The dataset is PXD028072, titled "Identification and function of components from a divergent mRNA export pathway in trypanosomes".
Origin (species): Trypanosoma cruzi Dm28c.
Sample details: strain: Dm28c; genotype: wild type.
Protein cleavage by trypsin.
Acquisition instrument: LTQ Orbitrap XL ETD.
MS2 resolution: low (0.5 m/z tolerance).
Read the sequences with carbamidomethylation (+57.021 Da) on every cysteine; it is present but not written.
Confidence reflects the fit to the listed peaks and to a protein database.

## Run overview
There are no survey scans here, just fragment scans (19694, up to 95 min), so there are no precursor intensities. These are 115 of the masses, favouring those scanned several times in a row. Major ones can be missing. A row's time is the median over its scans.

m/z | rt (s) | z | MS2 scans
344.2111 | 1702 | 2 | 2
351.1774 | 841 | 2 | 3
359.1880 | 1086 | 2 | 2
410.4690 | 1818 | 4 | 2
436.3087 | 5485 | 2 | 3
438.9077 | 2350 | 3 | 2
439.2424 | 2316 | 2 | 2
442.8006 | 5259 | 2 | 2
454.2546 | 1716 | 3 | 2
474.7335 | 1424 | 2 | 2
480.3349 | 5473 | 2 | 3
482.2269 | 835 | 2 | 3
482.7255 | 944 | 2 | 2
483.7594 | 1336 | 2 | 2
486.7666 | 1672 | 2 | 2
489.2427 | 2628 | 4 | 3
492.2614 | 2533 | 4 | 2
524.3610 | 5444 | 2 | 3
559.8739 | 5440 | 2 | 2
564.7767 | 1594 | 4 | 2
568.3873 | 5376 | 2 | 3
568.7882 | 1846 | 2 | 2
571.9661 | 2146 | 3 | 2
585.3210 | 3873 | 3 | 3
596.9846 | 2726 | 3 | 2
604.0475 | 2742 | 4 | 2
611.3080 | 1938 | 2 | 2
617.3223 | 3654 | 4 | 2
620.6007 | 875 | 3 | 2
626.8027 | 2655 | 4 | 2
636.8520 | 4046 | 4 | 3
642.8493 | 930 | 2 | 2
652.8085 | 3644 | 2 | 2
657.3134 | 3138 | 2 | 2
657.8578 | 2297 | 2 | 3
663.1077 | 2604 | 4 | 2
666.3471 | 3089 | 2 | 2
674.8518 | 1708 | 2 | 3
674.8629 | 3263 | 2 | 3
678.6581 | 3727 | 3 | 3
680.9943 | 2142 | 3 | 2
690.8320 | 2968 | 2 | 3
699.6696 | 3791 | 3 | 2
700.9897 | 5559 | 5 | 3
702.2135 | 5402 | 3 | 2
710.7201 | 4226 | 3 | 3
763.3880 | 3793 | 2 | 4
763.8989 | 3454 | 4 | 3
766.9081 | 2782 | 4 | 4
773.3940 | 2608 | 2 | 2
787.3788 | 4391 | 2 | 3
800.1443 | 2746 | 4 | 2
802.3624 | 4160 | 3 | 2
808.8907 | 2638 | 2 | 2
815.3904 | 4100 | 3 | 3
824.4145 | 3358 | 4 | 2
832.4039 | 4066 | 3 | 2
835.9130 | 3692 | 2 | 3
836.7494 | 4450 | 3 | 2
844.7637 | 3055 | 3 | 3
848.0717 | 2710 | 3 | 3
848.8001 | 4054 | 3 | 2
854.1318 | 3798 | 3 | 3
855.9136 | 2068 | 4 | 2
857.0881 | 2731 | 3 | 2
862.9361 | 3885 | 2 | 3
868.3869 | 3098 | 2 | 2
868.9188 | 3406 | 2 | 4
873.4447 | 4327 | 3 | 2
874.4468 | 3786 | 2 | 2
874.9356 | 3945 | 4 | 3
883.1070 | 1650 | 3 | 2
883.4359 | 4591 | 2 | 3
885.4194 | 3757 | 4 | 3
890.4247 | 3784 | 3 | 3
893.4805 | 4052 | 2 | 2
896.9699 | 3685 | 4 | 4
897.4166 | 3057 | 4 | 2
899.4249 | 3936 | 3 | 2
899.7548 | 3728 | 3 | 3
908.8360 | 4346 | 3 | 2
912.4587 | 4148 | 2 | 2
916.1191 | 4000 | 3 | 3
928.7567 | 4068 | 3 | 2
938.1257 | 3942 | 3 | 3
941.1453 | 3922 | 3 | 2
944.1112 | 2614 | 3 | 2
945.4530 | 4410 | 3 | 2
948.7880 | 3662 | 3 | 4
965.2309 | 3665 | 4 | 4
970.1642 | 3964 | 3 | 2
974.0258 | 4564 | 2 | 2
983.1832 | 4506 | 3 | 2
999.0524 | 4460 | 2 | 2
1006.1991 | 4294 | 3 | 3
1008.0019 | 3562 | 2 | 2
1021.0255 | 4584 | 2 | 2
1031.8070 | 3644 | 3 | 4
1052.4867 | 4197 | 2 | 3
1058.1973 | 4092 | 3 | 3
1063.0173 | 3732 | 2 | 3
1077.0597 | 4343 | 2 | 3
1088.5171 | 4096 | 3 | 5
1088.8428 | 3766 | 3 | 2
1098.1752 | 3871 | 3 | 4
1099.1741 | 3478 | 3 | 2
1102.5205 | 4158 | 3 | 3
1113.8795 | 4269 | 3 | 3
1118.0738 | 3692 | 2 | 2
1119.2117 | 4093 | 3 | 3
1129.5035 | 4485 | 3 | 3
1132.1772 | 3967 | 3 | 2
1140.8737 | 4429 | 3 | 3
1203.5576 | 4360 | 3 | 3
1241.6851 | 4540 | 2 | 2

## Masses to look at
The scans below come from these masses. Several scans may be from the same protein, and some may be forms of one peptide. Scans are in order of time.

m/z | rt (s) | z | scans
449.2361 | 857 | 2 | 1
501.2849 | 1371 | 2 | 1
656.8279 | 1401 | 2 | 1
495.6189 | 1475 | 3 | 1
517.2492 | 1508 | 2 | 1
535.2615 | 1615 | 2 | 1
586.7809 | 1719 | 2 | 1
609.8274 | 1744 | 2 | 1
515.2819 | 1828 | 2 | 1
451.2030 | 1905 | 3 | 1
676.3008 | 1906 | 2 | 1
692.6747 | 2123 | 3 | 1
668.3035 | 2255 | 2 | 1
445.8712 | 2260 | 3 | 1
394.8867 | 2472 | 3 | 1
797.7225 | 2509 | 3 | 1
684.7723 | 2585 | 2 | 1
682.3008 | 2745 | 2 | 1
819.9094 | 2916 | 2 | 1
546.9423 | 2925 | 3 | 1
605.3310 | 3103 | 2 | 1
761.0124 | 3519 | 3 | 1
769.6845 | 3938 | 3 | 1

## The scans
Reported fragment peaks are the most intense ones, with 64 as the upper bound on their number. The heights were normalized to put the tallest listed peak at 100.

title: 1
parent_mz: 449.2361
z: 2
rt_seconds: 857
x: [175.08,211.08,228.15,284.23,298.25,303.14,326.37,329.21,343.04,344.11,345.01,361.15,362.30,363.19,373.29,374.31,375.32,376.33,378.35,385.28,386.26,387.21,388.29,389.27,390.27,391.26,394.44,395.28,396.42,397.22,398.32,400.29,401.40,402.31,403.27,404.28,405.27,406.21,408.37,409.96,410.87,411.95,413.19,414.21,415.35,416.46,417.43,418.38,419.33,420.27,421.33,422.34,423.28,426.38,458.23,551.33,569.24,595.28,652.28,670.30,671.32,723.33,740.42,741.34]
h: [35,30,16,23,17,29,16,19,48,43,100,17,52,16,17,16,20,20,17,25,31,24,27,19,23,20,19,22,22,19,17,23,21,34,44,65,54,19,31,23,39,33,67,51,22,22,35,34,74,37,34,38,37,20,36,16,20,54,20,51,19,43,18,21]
Fragment matches:
y1 +R: 175.08
y2 +Q: 303.14
y4 +EH: 569.24
y5 +T: 670.30
b2 +AR: 228.15
b3 +T: 329.21
b4 +E: 458.23
b5 +H: 595.28
b6 +Q: 723.33
y5-H2O: 652.28
b2-NH3: 211.08
y5 isotope: 671.32
Proposed peptide: ARTEHQR, probability 80%; or anything else, probability 20%
Source protein: Flagellum attachment zone protein 2 (C4B63_41g229, A0A2V2V5M8), if the peptide is right

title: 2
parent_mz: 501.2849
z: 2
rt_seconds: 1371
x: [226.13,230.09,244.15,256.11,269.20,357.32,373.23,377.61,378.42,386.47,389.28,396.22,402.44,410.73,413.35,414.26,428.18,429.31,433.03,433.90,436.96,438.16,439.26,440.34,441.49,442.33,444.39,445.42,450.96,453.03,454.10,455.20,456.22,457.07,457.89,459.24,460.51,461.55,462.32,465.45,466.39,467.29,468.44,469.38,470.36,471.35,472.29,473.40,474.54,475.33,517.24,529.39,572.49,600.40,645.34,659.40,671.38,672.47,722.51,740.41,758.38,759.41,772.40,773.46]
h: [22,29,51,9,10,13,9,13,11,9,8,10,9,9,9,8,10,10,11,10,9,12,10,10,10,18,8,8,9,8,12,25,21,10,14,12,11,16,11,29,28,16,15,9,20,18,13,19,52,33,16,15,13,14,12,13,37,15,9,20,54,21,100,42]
Fragment matches:
y2 +PK: 244.15
y3 +I: 357.32
y5 +DK: 600.40
y6 +A: 671.38
y7 +T: 772.40
b2 +TQ: 230.09
b5 +TAD: 517.24
b6 +K: 645.34
b7 +I: 758.38
y2-H2O: 226.13
b7-H2O: 740.41
y6 isotope: 672.47
b7 isotope: 759.41
y7 isotope: 773.46
Proposed peptide: TQTADKIPK, probability 99%
Source protein: Flagellum attachment zone protein 2 (C4B63_41g229, A0A2V2V5M8)

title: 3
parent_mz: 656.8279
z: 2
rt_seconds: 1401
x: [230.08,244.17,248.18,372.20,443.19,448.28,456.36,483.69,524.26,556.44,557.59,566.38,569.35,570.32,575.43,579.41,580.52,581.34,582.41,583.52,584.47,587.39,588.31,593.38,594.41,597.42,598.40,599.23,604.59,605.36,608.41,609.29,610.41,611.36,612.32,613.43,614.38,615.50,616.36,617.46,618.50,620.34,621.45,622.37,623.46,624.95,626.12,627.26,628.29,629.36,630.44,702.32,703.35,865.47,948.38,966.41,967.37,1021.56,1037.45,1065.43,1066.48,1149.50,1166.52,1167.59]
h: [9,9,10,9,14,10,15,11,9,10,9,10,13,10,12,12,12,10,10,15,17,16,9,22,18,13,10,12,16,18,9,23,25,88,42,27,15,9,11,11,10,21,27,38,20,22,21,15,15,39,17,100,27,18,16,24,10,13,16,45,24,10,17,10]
Fragment matches:
y2 +TK: 248.18
y4 +TV: 448.28
y5 +Y: 611.36
b2 +SR: 244.17
b5 +NTQ: 587.39
b6 +D: 702.32
b7 +Y: 865.47
b8 +T: 966.41
b9 +V: 1065.43
b10 +T: 1166.52
b5-H2O: 569.35
b8-H2O: 948.38
b10-NH3: 1149.50
y5 isotope: 612.32
b6 isotope: 703.35
b8 isotope: 967.37
b9 isotope: 1066.48
b10 isotope: 1167.59
Proposed peptide: SRNTQDYTVTK, probability 99%
Source protein: Flagellum attachment zone protein 2 (C4B63_41g229, A0A2V2V5M8)

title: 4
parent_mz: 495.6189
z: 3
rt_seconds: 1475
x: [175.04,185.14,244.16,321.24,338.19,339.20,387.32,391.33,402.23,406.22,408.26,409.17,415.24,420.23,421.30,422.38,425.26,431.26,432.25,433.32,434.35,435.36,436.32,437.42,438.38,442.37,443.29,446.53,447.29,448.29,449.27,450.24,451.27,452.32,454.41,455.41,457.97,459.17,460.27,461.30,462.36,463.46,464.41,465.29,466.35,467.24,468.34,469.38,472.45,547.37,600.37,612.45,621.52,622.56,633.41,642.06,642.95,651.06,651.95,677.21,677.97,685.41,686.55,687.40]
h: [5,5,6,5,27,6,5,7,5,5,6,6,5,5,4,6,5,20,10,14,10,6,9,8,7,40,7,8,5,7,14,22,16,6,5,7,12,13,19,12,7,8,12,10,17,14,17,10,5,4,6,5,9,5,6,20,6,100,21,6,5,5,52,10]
Fragment matches:
y2 +PK: 244.16
y5 +DKI: 600.37
y12++: 651.06
y13++ +A: 686.55
b2 +LA: 185.14
b12++: 621.52
y4-NH3: 468.34
b4-H2O: 338.19
b5-H2O: 466.35
Proposed peptide: LAGNKTQTADKIPK, probability 90%
Source protein: Flagellum attachment zone protein 2 (C4B63_41g229, A0A2V2V5M8)

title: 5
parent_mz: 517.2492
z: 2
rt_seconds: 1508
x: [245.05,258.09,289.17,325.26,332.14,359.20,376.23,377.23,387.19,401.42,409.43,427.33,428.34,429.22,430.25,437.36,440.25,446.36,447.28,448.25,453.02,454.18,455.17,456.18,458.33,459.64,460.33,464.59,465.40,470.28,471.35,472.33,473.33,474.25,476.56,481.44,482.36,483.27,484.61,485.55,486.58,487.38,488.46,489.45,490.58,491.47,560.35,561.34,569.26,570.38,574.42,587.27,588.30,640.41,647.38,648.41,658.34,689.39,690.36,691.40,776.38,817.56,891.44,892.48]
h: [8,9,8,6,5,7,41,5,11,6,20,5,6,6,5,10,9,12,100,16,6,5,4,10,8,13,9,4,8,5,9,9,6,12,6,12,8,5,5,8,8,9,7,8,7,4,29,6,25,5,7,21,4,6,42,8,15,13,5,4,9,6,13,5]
Fragment matches:
y2 +NR: 289.17
y3 +S: 376.23
y4 +A: 447.28
y5 +I: 560.35
y6 +S: 647.38
y7 +E: 776.38
y8 +D: 891.44
y8++: 446.36
b3 +AAD: 258.09
b4 +E: 387.19
b5 +S: 474.25
b6 +I: 587.27
b7 +A: 658.34
y8-H2O++: 437.36
b5-H2O: 456.18
b6-H2O: 569.26
b7-H2O: 640.41
y3 isotope: 377.23
y4 isotope: 448.25
y5 isotope: 561.34
b6-H2O isotope: 570.38
b6 isotope: 588.30
y6 isotope: 648.41
y8 isotope: 892.48
Proposed peptide: AADESIASNR, probability 99%
Source protein: Flagellum attachment zone protein 2 (C4B63_41g229, A0A2V2V5M8)

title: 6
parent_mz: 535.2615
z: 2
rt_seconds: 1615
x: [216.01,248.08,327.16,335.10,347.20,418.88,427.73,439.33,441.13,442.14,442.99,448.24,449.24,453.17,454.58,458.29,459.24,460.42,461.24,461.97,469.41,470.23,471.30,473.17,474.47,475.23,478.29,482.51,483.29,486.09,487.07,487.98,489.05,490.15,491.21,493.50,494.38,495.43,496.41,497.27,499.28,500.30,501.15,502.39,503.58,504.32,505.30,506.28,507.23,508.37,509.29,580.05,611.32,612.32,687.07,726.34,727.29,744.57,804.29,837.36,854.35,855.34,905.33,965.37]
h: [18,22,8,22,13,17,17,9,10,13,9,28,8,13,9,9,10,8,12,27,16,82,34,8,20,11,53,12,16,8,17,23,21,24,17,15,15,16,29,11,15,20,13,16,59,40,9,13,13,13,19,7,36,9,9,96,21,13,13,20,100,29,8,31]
Relative to scan 3, this peptide measures about 243.13 Da lighter. Shared peaks include that scan's y2, y4 and y5. Moved by the same mass: that scan's b6 to 459.24 (b4 here).
Fragment matches:
y2 +TK: 248.08
y3 +V: 347.20
y4 +T: 448.24
y5 +Y: 611.32
y6 +D: 726.34
y7 +Q: 854.35
y7++: 427.73
y8++ +T: 478.29
b2 +NT: 216.01
b4 +QD: 459.24
y7-NH3: 837.36
b3-NH3: 327.16
b4-H2O: 441.13
b4-NH3: 442.14
b7-H2O: 804.29
b8-H2O: 905.33
y4 isotope: 449.24
y5 isotope: 612.32
y6 isotope: 727.29
y7 isotope: 855.34
Proposed peptide: NTQDYTVTK, probability 99%
Source protein: Flagellum attachment zone protein 2 (C4B63_41g229, A0A2V2V5M8)

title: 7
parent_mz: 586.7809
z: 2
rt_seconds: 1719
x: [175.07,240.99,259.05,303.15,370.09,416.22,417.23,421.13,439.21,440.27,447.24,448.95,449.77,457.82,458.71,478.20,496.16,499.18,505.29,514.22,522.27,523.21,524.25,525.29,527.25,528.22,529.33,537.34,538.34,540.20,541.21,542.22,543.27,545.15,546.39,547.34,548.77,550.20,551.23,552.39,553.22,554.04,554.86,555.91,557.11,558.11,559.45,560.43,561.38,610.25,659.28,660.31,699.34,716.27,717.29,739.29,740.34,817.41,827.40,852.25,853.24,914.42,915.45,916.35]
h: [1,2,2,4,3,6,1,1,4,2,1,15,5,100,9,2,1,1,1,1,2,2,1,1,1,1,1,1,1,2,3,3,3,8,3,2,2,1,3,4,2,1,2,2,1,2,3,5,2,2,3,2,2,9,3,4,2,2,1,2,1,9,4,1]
Fragment matches:
y2 +QR: 303.15
y3 +L: 416.22
y4 +E: 545.15
y5 +N: 659.28
y6 +G: 716.27
y8 +PT: 914.42
y8++: 457.82
y8-H2O++: 448.95
b4-H2O: 439.21
b7-H2O: 739.29
b8-H2O: 852.25
y3 isotope: 417.23
y6 isotope: 717.29
y8 isotope: 915.45
Proposed peptide: EEPTGNELQR, probability 99%
Source protein: Flagellum attachment zone protein 2 (C4B63_41g229, A0A2V2V5M8)

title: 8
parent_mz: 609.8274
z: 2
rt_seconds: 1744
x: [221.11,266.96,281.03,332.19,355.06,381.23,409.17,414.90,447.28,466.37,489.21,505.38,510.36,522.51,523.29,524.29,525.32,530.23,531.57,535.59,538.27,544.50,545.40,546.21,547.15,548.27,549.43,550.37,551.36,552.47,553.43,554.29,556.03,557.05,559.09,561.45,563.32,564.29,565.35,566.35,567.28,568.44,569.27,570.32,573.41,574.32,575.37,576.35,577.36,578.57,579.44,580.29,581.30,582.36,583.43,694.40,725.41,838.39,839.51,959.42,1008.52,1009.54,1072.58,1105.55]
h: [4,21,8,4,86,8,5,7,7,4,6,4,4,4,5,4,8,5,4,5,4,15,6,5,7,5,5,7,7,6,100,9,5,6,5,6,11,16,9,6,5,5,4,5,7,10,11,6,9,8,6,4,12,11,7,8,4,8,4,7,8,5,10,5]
Fragment matches:
y3 +SFK: 381.23
y4 +E: 510.36
y6 +PS: 694.40
y9 +ASR: 1008.52
y10 +P: 1105.55
y10++: 553.43
b5: 525.32
b7++ +PS: 355.06
b8 +E: 838.39
b10 +SF: 1072.58
y10-H2O++: 544.50
b8 isotope: 839.51
y9 isotope: 1009.54
Proposed peptide: IPASRPSESFK, probability 75%; or anything else, probability 25%
Source protein: Flagellum attachment zone protein 2 (C4B63_41g229, A0A2V2V5M8), if the peptide is right

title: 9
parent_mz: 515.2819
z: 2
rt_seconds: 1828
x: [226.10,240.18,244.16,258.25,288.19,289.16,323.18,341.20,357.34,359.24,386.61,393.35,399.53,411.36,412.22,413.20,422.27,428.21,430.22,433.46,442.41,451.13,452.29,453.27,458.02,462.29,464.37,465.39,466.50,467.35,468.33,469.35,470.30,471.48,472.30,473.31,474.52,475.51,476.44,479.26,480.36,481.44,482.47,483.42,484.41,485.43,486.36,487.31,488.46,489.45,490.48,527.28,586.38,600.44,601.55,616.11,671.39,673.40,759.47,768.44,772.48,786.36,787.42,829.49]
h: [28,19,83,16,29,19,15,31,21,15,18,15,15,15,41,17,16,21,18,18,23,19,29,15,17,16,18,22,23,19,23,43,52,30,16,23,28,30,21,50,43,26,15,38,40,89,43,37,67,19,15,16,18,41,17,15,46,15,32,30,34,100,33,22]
Against scan 2, this peptide measures about 27.99 Da heavier. Recurring here: that scan's y2, y3, y5, y6 and y7. Shifted by that mass: scan 2's b2 to 258.25, b6 to 673.40, b7 to 786.36.
Fragment matches:
y2 +PK: 244.16
y3 +I: 357.34
y4 +K: 485.43
y5 +D: 600.44
y6 +A: 671.39
y7 +T: 772.48
b2 +(fo)-TQ: 258.25
b3 +T: 359.24
b4 +A: 430.22
b6 +DK: 673.40
b7 +I: 786.36
y4-NH3: 468.33
b2-H2O: 240.18
b3-H2O: 341.20
b4-H2O: 412.22
b5-H2O: 527.28
b7-H2O: 768.44
y5 isotope: 601.55
b7 isotope: 787.42
Proposed peptide: (fo)-TQTADKIPK, probability 85%; or anything else, probability 15%
Source protein: Flagellum attachment zone protein 2 (C4B63_41g229, A0A2V2V5M8)

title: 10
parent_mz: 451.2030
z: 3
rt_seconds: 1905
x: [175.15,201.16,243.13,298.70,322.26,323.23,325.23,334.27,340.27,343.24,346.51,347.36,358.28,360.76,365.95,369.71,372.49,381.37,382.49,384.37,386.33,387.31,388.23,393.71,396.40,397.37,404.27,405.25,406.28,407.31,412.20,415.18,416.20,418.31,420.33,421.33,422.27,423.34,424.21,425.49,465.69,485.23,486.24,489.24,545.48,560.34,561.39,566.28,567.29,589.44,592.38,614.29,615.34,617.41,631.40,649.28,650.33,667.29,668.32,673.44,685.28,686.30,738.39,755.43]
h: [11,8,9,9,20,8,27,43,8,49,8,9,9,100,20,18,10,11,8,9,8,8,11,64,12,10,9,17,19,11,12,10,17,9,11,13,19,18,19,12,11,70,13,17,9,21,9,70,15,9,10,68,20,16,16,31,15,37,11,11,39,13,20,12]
Fragment matches:
y1 +R: 175.15
y2 +M(ox): 322.26
y3 +Y: 485.23
y4 +E: 614.29
y5 +A: 685.28
y5++: 343.24
y6++ +T: 393.71
b5: 566.28
b6 +T: 667.29
b6++: 334.27
b7 +A: 738.39
b7++: 369.71
b10++ +EYM(ox): 589.44
b6-H2O: 649.28
b7-H2O++: 360.76
y3 isotope: 486.24
b5 isotope: 567.29
y4 isotope: 615.34
b6-H2O isotope: 650.33
b6 isotope: 668.32
y5 isotope: 686.30
Proposed peptide: HAEDITAEYM(ox)R, probability 99%
Source protein: Flagellum attachment zone protein 2 (C4B63_41g229, A0A2V2V5M8)

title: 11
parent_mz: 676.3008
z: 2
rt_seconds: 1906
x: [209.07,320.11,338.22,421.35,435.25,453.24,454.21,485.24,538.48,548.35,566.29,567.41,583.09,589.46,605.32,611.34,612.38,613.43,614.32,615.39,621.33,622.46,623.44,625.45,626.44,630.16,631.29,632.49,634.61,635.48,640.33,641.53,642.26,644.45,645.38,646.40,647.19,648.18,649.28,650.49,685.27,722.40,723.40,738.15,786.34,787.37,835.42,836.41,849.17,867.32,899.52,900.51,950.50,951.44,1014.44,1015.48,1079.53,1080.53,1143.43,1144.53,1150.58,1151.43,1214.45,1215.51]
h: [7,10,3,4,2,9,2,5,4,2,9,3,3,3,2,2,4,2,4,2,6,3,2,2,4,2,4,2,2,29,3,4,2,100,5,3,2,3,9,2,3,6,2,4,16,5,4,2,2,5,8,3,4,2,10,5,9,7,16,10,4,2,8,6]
Same neutral mass as scan 10, in a different charge state and at about the same time. Shared peaks include scan 10's b5, y3, y4 and y5.
Fragment matches:
y3 +YM(ox)R: 485.24
y4 +E: 614.32
y5 +A: 685.27
y6 +T: 786.34
y7 +I: 899.52
y8 +D: 1014.44
y9 +E: 1143.43
y10 +A: 1214.45
b2 +HA: 209.07
b3 +E: 338.22
b4 +D: 453.24
b5 +I: 566.29
b8 +TAE: 867.32
b3-H2O: 320.11
b4-H2O: 435.25
b5-H2O: 548.35
b6-H2O: 649.28
b4 isotope: 454.21
b5 isotope: 567.41
y4 isotope: 615.39
y6 isotope: 787.37
y7 isotope: 900.51
y8 isotope: 1015.48
y9 isotope: 1144.53
y10 isotope: 1215.51
Proposed peptide: HAEDITAEYM(ox)R, probability 99%
Source protein: Flagellum attachment zone protein 2 (C4B63_41g229, A0A2V2V5M8)

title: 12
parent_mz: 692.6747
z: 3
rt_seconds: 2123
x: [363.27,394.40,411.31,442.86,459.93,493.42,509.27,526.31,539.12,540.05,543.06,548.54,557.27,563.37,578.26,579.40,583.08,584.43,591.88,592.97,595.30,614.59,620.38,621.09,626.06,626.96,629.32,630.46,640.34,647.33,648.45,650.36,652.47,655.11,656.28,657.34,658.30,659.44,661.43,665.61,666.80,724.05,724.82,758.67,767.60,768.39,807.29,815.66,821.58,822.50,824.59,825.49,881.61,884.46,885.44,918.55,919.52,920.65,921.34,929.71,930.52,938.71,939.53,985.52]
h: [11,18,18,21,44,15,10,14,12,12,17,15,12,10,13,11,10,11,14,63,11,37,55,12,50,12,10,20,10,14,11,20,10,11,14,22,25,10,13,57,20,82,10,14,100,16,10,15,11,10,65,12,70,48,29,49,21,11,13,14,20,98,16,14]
Fragment matches:
y5: 563.37
y6 +S: 650.36
y8 +PH: 884.46
y9 +T: 985.52
y9++: 493.42
y10++ +Q: 557.27
y11++ +A: 592.97
y13++ +VY: 724.05
y14++ +S: 767.60
y15++ +N: 824.59
y16++ +N: 881.61
y17++ +N: 938.71
y17+++: 626.06
y8 isotope: 885.44
Proposed peptide: SLNNNSVYAQTPHSTSSLR, probability 99%
Source protein: Flagellum attachment zone protein 2 (C4B63_41g229, A0A2V2V5M8)

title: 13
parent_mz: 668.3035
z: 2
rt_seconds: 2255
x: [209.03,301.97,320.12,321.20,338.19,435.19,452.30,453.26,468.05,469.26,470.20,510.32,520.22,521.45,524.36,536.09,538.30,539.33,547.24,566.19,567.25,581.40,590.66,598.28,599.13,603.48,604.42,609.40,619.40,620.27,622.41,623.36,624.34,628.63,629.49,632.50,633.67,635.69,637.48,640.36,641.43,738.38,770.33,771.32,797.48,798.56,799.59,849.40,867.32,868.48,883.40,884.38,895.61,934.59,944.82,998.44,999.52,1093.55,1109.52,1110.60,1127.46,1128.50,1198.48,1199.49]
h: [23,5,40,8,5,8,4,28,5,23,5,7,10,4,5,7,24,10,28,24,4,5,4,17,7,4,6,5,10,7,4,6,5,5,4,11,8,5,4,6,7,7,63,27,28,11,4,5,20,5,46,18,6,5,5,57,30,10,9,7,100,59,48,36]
Compared with scan 11, the neutral mass is about 15.99 Da lighter. Recurring here: scan 11's b2, b3, b4, b5 and b8. Moved by the same mass: scan 11's y3 to 469.26, y4 to 598.28, y6 to 770.33, y7 to 883.40, y8 to 998.44.
Fragment matches:
y3 +YMR: 469.26
y4 +E: 598.28
y6 +TA: 770.33
y7 +I: 883.40
y8 +D: 998.44
y9 +E: 1127.46
y10 +A: 1198.48
b2 +HA: 209.03
b3 +E: 338.19
b4 +D: 453.26
b5 +I: 566.19
b7 +TA: 738.38
b8 +E: 867.32
y9-H2O: 1109.52
b3-H2O: 320.12
b4-H2O: 435.19
b8-H2O: 849.40
y3 isotope: 470.20
b5 isotope: 567.25
y4 isotope: 599.13
y6 isotope: 771.32
b8 isotope: 868.48
y7 isotope: 884.38
y8 isotope: 999.52
y9-H2O isotope: 1110.60
y9 isotope: 1128.50
y10 isotope: 1199.49
Proposed peptide: HAEDITAEYMR, probability 99%
Source protein: Flagellum attachment zone protein 2 (C4B63_41g229, A0A2V2V5M8)

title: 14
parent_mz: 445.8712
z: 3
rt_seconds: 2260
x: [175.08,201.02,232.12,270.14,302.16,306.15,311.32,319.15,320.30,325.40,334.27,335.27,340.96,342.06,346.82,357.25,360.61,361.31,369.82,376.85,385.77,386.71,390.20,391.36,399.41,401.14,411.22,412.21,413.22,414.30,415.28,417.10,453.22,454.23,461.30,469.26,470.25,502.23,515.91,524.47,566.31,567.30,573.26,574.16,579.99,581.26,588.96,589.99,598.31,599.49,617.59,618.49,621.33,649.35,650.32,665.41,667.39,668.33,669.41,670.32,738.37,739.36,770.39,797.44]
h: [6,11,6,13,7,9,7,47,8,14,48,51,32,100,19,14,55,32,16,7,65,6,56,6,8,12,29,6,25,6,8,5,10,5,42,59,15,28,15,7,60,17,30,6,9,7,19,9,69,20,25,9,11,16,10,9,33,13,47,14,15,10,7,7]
The same neutral mass as scan 13, at another charge and at about the same time. Shared peaks include that scan's b4, b5, b7, y3, y4 and y6.
Fragment matches:
y1 +R: 175.08
y2 +M: 306.15
y3 +Y: 469.26
y4 +E: 598.31
y5 +A: 669.41
y5++: 335.27
y6 +T: 770.39
y6++: 385.77
b4: 453.22
b5 +I: 566.31
b6 +T: 667.39
b6++: 334.27
b7 +A: 738.37
b7++: 369.82
b9++ +EY: 515.91
y6-H2O++: 376.85
b6-H2O: 649.35
b6-H2O++: 325.40
y3 isotope: 470.25
b5 isotope: 567.30
y4 isotope: 599.49
b6 isotope: 668.33
y5 isotope: 670.32
Proposed peptide: HAEDITAEYMR, probability 99%
Source protein: Flagellum attachment zone protein 2 (C4B63_41g229, A0A2V2V5M8)

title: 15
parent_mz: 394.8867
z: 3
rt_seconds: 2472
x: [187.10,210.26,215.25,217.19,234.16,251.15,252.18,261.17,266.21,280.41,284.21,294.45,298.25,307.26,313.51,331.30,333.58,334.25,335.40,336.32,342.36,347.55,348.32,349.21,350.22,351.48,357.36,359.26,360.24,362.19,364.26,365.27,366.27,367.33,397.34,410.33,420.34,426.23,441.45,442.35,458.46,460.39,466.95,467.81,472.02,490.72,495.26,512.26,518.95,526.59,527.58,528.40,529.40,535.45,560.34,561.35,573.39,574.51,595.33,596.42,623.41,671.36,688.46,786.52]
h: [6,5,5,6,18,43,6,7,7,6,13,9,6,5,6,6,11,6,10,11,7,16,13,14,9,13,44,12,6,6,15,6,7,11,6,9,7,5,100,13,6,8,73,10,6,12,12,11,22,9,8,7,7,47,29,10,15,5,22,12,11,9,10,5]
Fragment matches:
y2 +HK: 284.21
y3 +L: 397.34
y4 +Y: 560.34
y5 +Q: 688.46
y6++ +M: 410.33
y7++ +L: 466.95
y8++ +H: 535.45
y8+++: 357.36
b2 +LH: 251.15
b3 +L: 364.26
b4 +M: 495.26
b5 +Q: 623.41
b6 +Y: 786.52
b8++ +LH: 518.95
y2-H2O: 266.21
y5-NH3: 671.36
b7-H2O++: 441.45
a3 or y5-NH3++: 336.32
y4 isotope: 561.35
Proposed peptide: LHLMQYLHK, probability 99%
Source protein: Flagellum attachment zone protein 2 (C4B63_41g229, A0A2V2V5M8)

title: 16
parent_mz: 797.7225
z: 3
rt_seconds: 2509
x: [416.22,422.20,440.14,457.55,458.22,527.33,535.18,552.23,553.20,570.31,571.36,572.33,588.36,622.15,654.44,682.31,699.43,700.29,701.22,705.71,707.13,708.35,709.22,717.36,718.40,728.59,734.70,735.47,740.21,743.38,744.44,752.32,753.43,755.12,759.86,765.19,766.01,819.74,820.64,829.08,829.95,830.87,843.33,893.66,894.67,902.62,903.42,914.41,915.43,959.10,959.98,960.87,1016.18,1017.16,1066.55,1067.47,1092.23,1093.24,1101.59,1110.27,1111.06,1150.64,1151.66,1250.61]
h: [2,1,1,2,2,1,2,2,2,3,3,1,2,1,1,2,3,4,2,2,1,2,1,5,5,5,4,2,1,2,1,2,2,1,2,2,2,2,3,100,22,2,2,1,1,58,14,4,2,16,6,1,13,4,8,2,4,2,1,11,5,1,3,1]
Fragment matches:
y8: 914.41
y12++: 708.35
y15++ +PGS: 829.08
y16++ +F: 902.62
y17++ +L: 959.10
y18++ +N: 1016.18
y19++ +T: 1066.55
y20++ +S: 1110.27
b6: 588.36
b6-H2O: 570.31
b7-H2O: 717.36
y8 isotope: 915.43
Proposed peptide: TASTNLFPGSSREEPTGNELQR, probability 90%
Source protein: Flagellum attachment zone protein 2 (C4B63_41g229, A0A2V2V5M8)

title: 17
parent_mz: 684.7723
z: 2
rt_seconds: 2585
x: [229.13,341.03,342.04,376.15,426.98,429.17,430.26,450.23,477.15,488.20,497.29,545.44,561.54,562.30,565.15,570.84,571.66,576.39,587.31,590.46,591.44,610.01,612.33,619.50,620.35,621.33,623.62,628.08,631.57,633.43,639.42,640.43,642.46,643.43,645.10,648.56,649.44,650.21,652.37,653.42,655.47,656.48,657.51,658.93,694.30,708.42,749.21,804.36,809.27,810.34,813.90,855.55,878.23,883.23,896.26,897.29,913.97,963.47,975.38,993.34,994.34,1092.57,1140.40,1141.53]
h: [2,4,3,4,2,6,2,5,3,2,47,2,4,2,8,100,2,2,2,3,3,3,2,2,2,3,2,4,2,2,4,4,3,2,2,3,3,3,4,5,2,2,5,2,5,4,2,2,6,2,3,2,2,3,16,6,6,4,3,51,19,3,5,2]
Fragment matches:
y3 +CDR: 450.23
y4 +D: 565.15
y5 +E: 694.30
y6 +D: 809.27
y7 +S: 896.26
y8 +P: 993.34
y8++: 497.29
y9 +F: 1140.40
y9++: 570.84
b2 +LD: 229.13
b3 +F: 376.15
b7: 804.36
y7-H2O: 878.23
y8-H2O: 975.38
y6 isotope: 810.34
y7 isotope: 897.29
y8 isotope: 994.34
y9 isotope: 1141.53
Proposed peptide: LDFPSDEDCDR, probability 99%
Source protein: Flagellum attachment zone protein 2 (C4B63_41g229, A0A2V2V5M8)

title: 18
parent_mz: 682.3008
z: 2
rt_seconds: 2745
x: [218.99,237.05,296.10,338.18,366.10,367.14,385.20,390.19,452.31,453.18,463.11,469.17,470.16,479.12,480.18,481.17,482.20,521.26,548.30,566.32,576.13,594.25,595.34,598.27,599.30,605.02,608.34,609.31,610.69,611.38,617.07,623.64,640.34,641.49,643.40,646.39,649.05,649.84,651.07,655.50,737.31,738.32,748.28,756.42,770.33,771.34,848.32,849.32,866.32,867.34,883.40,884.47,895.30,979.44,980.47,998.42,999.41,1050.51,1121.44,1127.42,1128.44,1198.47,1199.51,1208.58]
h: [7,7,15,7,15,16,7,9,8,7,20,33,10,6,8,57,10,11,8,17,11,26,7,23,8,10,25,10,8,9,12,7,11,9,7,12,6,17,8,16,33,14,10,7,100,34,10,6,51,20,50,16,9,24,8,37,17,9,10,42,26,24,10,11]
Relative to scan 13, the neutral mass is about 27.99 Da heavier. Shared peaks include that scan's y3, y4, y6, y7, y8, y9 and y10. Moved by the same mass: scan 13's b2 to 237.05, b3 to 366.10, b4 to 481.17, b5 to 594.25, b8 to 895.30.
Fragment matches:
y3 +YMR: 469.17
y4 +E: 598.27
y6 +TA: 770.33
y7 +I: 883.40
y8 +D: 998.42
y9 +E: 1127.42
y10 +A: 1198.47
b2 +(fo)-HA: 237.05
b3 +E: 366.10
b4 +D: 481.17
b5 +I: 594.25
b8 +TAE: 895.30
y3-NH3: 452.31
b2-H2O: 218.99
b4-H2O: 463.11
b5-H2O: 576.13
b7-H2O: 748.28
a3: 338.18
y3 isotope: 470.16
b4 isotope: 482.20
b5 isotope: 595.34
y4 isotope: 599.30
y6 isotope: 771.34
y7 isotope: 884.47
y8 isotope: 999.41
y9 isotope: 1128.44
y10 isotope: 1199.51
Proposed peptide: (fo)-HAEDITAEYMR, probability 90%
Source protein: Flagellum attachment zone protein 2 (C4B63_41g229, A0A2V2V5M8)

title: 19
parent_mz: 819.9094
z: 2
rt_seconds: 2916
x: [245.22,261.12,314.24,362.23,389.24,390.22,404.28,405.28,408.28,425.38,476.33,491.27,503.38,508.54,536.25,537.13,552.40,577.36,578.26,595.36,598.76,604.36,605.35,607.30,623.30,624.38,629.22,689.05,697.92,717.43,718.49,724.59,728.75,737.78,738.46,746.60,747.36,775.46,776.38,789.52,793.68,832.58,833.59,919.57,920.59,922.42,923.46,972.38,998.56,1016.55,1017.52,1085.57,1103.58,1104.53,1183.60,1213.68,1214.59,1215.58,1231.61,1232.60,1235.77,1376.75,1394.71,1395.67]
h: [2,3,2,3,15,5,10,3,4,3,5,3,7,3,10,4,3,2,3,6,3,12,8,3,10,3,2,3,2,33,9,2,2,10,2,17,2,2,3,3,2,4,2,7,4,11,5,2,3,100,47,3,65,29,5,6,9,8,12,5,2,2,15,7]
Fragment matches:
y3 +TQR: 404.28
y4 +V: 503.38
y5 +T: 604.36
y6 +L: 717.43
y7 +D: 832.58
y8 +S: 919.57
y9 +P: 1016.55
y10 +S: 1103.58
y10++: 552.40
y11 +Q: 1231.61
y12 +Y: 1394.71
y12++: 697.92
y13++ +P: 746.60
b2 +FP: 245.22
b3 +Y: 408.28
b4 +Q: 536.25
b5 +S: 623.30
b8 +PSD: 922.42
y9-H2O: 998.56
y10-H2O: 1085.57
y11-H2O: 1213.68
y11-NH3: 1214.59
y12-H2O: 1376.75
b7-H2O: 789.52
a5: 595.36
y3 isotope: 405.28
b4 isotope: 537.13
b5 isotope: 624.38
y6 isotope: 718.49
y7 isotope: 833.59
y8 isotope: 920.59
b8 isotope: 923.46
y9 isotope: 1017.52
y10 isotope: 1104.53
y11-NH3 isotope: 1215.58
y11 isotope: 1232.60
y12 isotope: 1395.67
Proposed peptide: FPYQSPSDLTVTQR, probability 99%
Source protein: Flagellum attachment zone protein 2 (C4B63_41g229, A0A2V2V5M8)

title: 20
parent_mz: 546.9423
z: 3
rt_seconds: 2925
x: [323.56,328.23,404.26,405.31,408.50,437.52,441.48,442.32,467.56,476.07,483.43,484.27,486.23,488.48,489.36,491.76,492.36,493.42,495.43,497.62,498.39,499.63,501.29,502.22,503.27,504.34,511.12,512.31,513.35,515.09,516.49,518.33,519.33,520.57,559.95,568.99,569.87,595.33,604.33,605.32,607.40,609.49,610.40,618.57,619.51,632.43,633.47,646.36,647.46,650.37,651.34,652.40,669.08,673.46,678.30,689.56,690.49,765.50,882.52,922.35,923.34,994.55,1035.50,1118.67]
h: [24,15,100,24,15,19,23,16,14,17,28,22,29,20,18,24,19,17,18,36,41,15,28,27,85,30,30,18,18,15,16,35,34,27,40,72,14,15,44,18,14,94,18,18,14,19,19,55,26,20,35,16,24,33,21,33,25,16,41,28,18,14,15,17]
Same neutral mass as scan 19, at another charge and at about the same time. Recurring here: that scan's b8, y3, y4 and y5.
Fragment matches:
y3 +TQR: 404.26
y4 +V: 503.27
y5 +T: 604.33
b8: 922.35
b9 +L: 1035.50
b9++: 518.33
b10++ +T: 568.99
b11++ +V: 618.57
b12++ +T: 669.08
y4-NH3: 486.23
b10-H2O++: 559.95
b11-H2O++: 609.49
y3 isotope: 405.31
y4 isotope: 504.34
y5 isotope: 605.32
b8 isotope: 923.34
Proposed peptide: FPYQSPSDLTVTQR, probability 90%
Source protein: Flagellum attachment zone protein 2 (C4B63_41g229, A0A2V2V5M8)

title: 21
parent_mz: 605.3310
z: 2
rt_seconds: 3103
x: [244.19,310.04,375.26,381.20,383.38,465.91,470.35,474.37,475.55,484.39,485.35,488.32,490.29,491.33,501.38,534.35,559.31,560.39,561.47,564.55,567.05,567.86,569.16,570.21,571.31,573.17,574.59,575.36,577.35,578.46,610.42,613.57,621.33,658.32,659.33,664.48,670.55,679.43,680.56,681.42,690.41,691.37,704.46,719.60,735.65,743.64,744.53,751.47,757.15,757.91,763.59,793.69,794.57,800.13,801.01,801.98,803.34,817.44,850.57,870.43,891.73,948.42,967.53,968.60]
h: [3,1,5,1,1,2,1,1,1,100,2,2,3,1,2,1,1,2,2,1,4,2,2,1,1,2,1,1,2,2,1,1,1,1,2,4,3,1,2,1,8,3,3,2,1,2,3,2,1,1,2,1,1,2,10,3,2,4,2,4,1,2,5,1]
Fragment matches:
y2 +PK: 244.19
y3 +M: 375.26
y8: 870.43
y9 +P: 967.53
y9++: 484.39
b7-H2O: 704.46
b8-H2O: 817.44
b9-H2O: 948.42
y9 isotope: 968.60
Proposed peptide: ELPPDAVLMPK, probability 95%
Source protein: Flagellum attachment zone protein 2 (C4B63_41g229, A0A2V2V5M8)

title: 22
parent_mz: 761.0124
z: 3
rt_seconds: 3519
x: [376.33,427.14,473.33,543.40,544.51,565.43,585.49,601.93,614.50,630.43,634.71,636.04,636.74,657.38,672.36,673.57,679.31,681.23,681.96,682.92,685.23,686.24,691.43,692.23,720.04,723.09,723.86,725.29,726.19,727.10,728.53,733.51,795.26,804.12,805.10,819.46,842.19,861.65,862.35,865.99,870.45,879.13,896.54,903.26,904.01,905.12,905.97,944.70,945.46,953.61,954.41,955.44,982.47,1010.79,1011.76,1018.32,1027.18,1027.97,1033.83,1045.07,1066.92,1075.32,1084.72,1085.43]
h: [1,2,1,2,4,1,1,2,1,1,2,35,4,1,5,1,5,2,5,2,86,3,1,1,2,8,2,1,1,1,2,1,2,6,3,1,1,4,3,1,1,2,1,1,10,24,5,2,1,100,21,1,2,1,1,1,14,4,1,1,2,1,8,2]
Fragment matches:
y5: 543.40
y6 +E: 672.36
y9++ +RCV: 544.51
y11++ +CD: 681.96
y14++ +DED: 861.65
y16++ +PS: 953.61
y16+++: 636.04
y17++ +F: 1027.18
y17+++: 685.23
y18++ +D: 1084.72
y15++ or b15++: 905.12
Proposed peptide: LDFPSDEDCDRCVEALLAR, probability 99%
Source protein: Flagellum attachment zone protein 2 (C4B63_41g229, A0A2V2V5M8)

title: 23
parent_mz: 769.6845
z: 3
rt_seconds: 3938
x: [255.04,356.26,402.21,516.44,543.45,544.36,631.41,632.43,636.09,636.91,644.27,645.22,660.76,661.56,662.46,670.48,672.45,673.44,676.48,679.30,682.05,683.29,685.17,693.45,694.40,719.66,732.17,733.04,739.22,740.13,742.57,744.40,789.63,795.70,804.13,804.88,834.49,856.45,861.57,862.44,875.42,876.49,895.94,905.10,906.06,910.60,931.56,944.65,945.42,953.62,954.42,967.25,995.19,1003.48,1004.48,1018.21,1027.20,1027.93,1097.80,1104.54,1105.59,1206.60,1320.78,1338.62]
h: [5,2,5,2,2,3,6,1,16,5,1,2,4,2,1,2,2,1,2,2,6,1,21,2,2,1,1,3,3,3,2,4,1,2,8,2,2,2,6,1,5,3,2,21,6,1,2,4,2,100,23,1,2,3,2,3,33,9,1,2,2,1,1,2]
Relative to scan 22, this peptide measures about 26.02 Da heavier. Shared peaks include that scan's y6, y11++, y14++, y16++, y16+++, y17++ and y17+++.
Fragment matches:
y6: 672.45
y11++: 682.05
y12++ +D: 739.22
y13++ +E: 804.13
y14++ +D: 861.57
y15++ +S: 905.10
y16++ +P: 953.62
y16+++: 636.09
y17++ +F: 1027.20
y17+++: 685.17
b2 +(+26)-LD: 255.04
b3 +F: 402.21
y15-H2O++: 895.94
Proposed peptide: (+26)-LDFPSDEDCDRCVEALLAR, probability 85%; or anything else, probability 15%
Source protein: Flagellum attachment zone protein 2 (C4B63_41g229, A0A2V2V5M8)

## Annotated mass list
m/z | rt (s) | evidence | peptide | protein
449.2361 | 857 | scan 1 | ARTEHQR (uncertain) | Flagellum attachment zone protein 2 (A0A2V2V5M8), if the peptide is right
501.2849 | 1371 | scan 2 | TQTADKIPK | Flagellum attachment zone protein 2 (A0A2V2V5M8)
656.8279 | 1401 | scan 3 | SRNTQDYTVTK | Flagellum attachment zone protein 2 (A0A2V2V5M8)
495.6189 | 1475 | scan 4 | LAGNKTQTADKIPK | Flagellum attachment zone protein 2 (A0A2V2V5M8)
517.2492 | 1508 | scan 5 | AADESIASNR | Flagellum attachment zone protein 2 (A0A2V2V5M8)
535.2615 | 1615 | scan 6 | NTQDYTVTK | Flagellum attachment zone protein 2 (A0A2V2V5M8)
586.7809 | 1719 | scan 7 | EEPTGNELQR | Flagellum attachment zone protein 2 (A0A2V2V5M8)
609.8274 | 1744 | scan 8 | IPASRPSESFK (uncertain) | Flagellum attachment zone protein 2 (A0A2V2V5M8), if the peptide is right
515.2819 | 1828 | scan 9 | (fo)-TQTADKIPK | Flagellum attachment zone protein 2 (A0A2V2V5M8)
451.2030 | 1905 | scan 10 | HAEDITAEYM(ox)R | Flagellum attachment zone protein 2 (A0A2V2V5M8)
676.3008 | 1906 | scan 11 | HAEDITAEYM(ox)R | Flagellum attachment zone protein 2 (A0A2V2V5M8)
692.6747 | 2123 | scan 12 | SLNNNSVYAQTPHSTSSLR | Flagellum attachment zone protein 2 (A0A2V2V5M8)
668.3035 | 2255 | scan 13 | HAEDITAEYMR | Flagellum attachment zone protein 2 (A0A2V2V5M8)
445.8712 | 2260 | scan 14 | HAEDITAEYMR | Flagellum attachment zone protein 2 (A0A2V2V5M8)
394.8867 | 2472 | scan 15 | LHLMQYLHK | Flagellum attachment zone protein 2 (A0A2V2V5M8)
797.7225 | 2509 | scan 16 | TASTNLFPGSSREEPTGNELQR | Flagellum attachment zone protein 2 (A0A2V2V5M8)
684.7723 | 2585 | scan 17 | LDFPSDEDCDR | Flagellum attachment zone protein 2 (A0A2V2V5M8)
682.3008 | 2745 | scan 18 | (fo)-HAEDITAEYMR | Flagellum attachment zone protein 2 (A0A2V2V5M8)
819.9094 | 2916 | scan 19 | FPYQSPSDLTVTQR | Flagellum attachment zone protein 2 (A0A2V2V5M8)
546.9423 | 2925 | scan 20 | FPYQSPSDLTVTQR | Flagellum attachment zone protein 2 (A0A2V2V5M8)
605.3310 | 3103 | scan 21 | ELPPDAVLMPK | Flagellum attachment zone protein 2 (A0A2V2V5M8)
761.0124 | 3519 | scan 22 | LDFPSDEDCDRCVEALLAR | Flagellum attachment zone protein 2 (A0A2V2V5M8)
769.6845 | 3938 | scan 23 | (+26)-LDFPSDEDCDRCVEALLAR | Flagellum attachment zone protein 2 (A0A2V2V5M8)

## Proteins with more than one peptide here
- Scans 2, 3, 4, 5, 6, 7, 9, 10, 11, 12, 13, 14, 15, 16, 17, 18, 19, 20, 21, 22 and 23: 14 peptides of Flagellum attachment zone protein 2 (C4B63_41g229, A0A2V2V5M8). These scans cover residues 105-126, 138-167, 171-184, 191-200, 206-216, 412-441, 492-505 and 528-536 of its 1420 residues. Scans 1 and 8 may belong here too.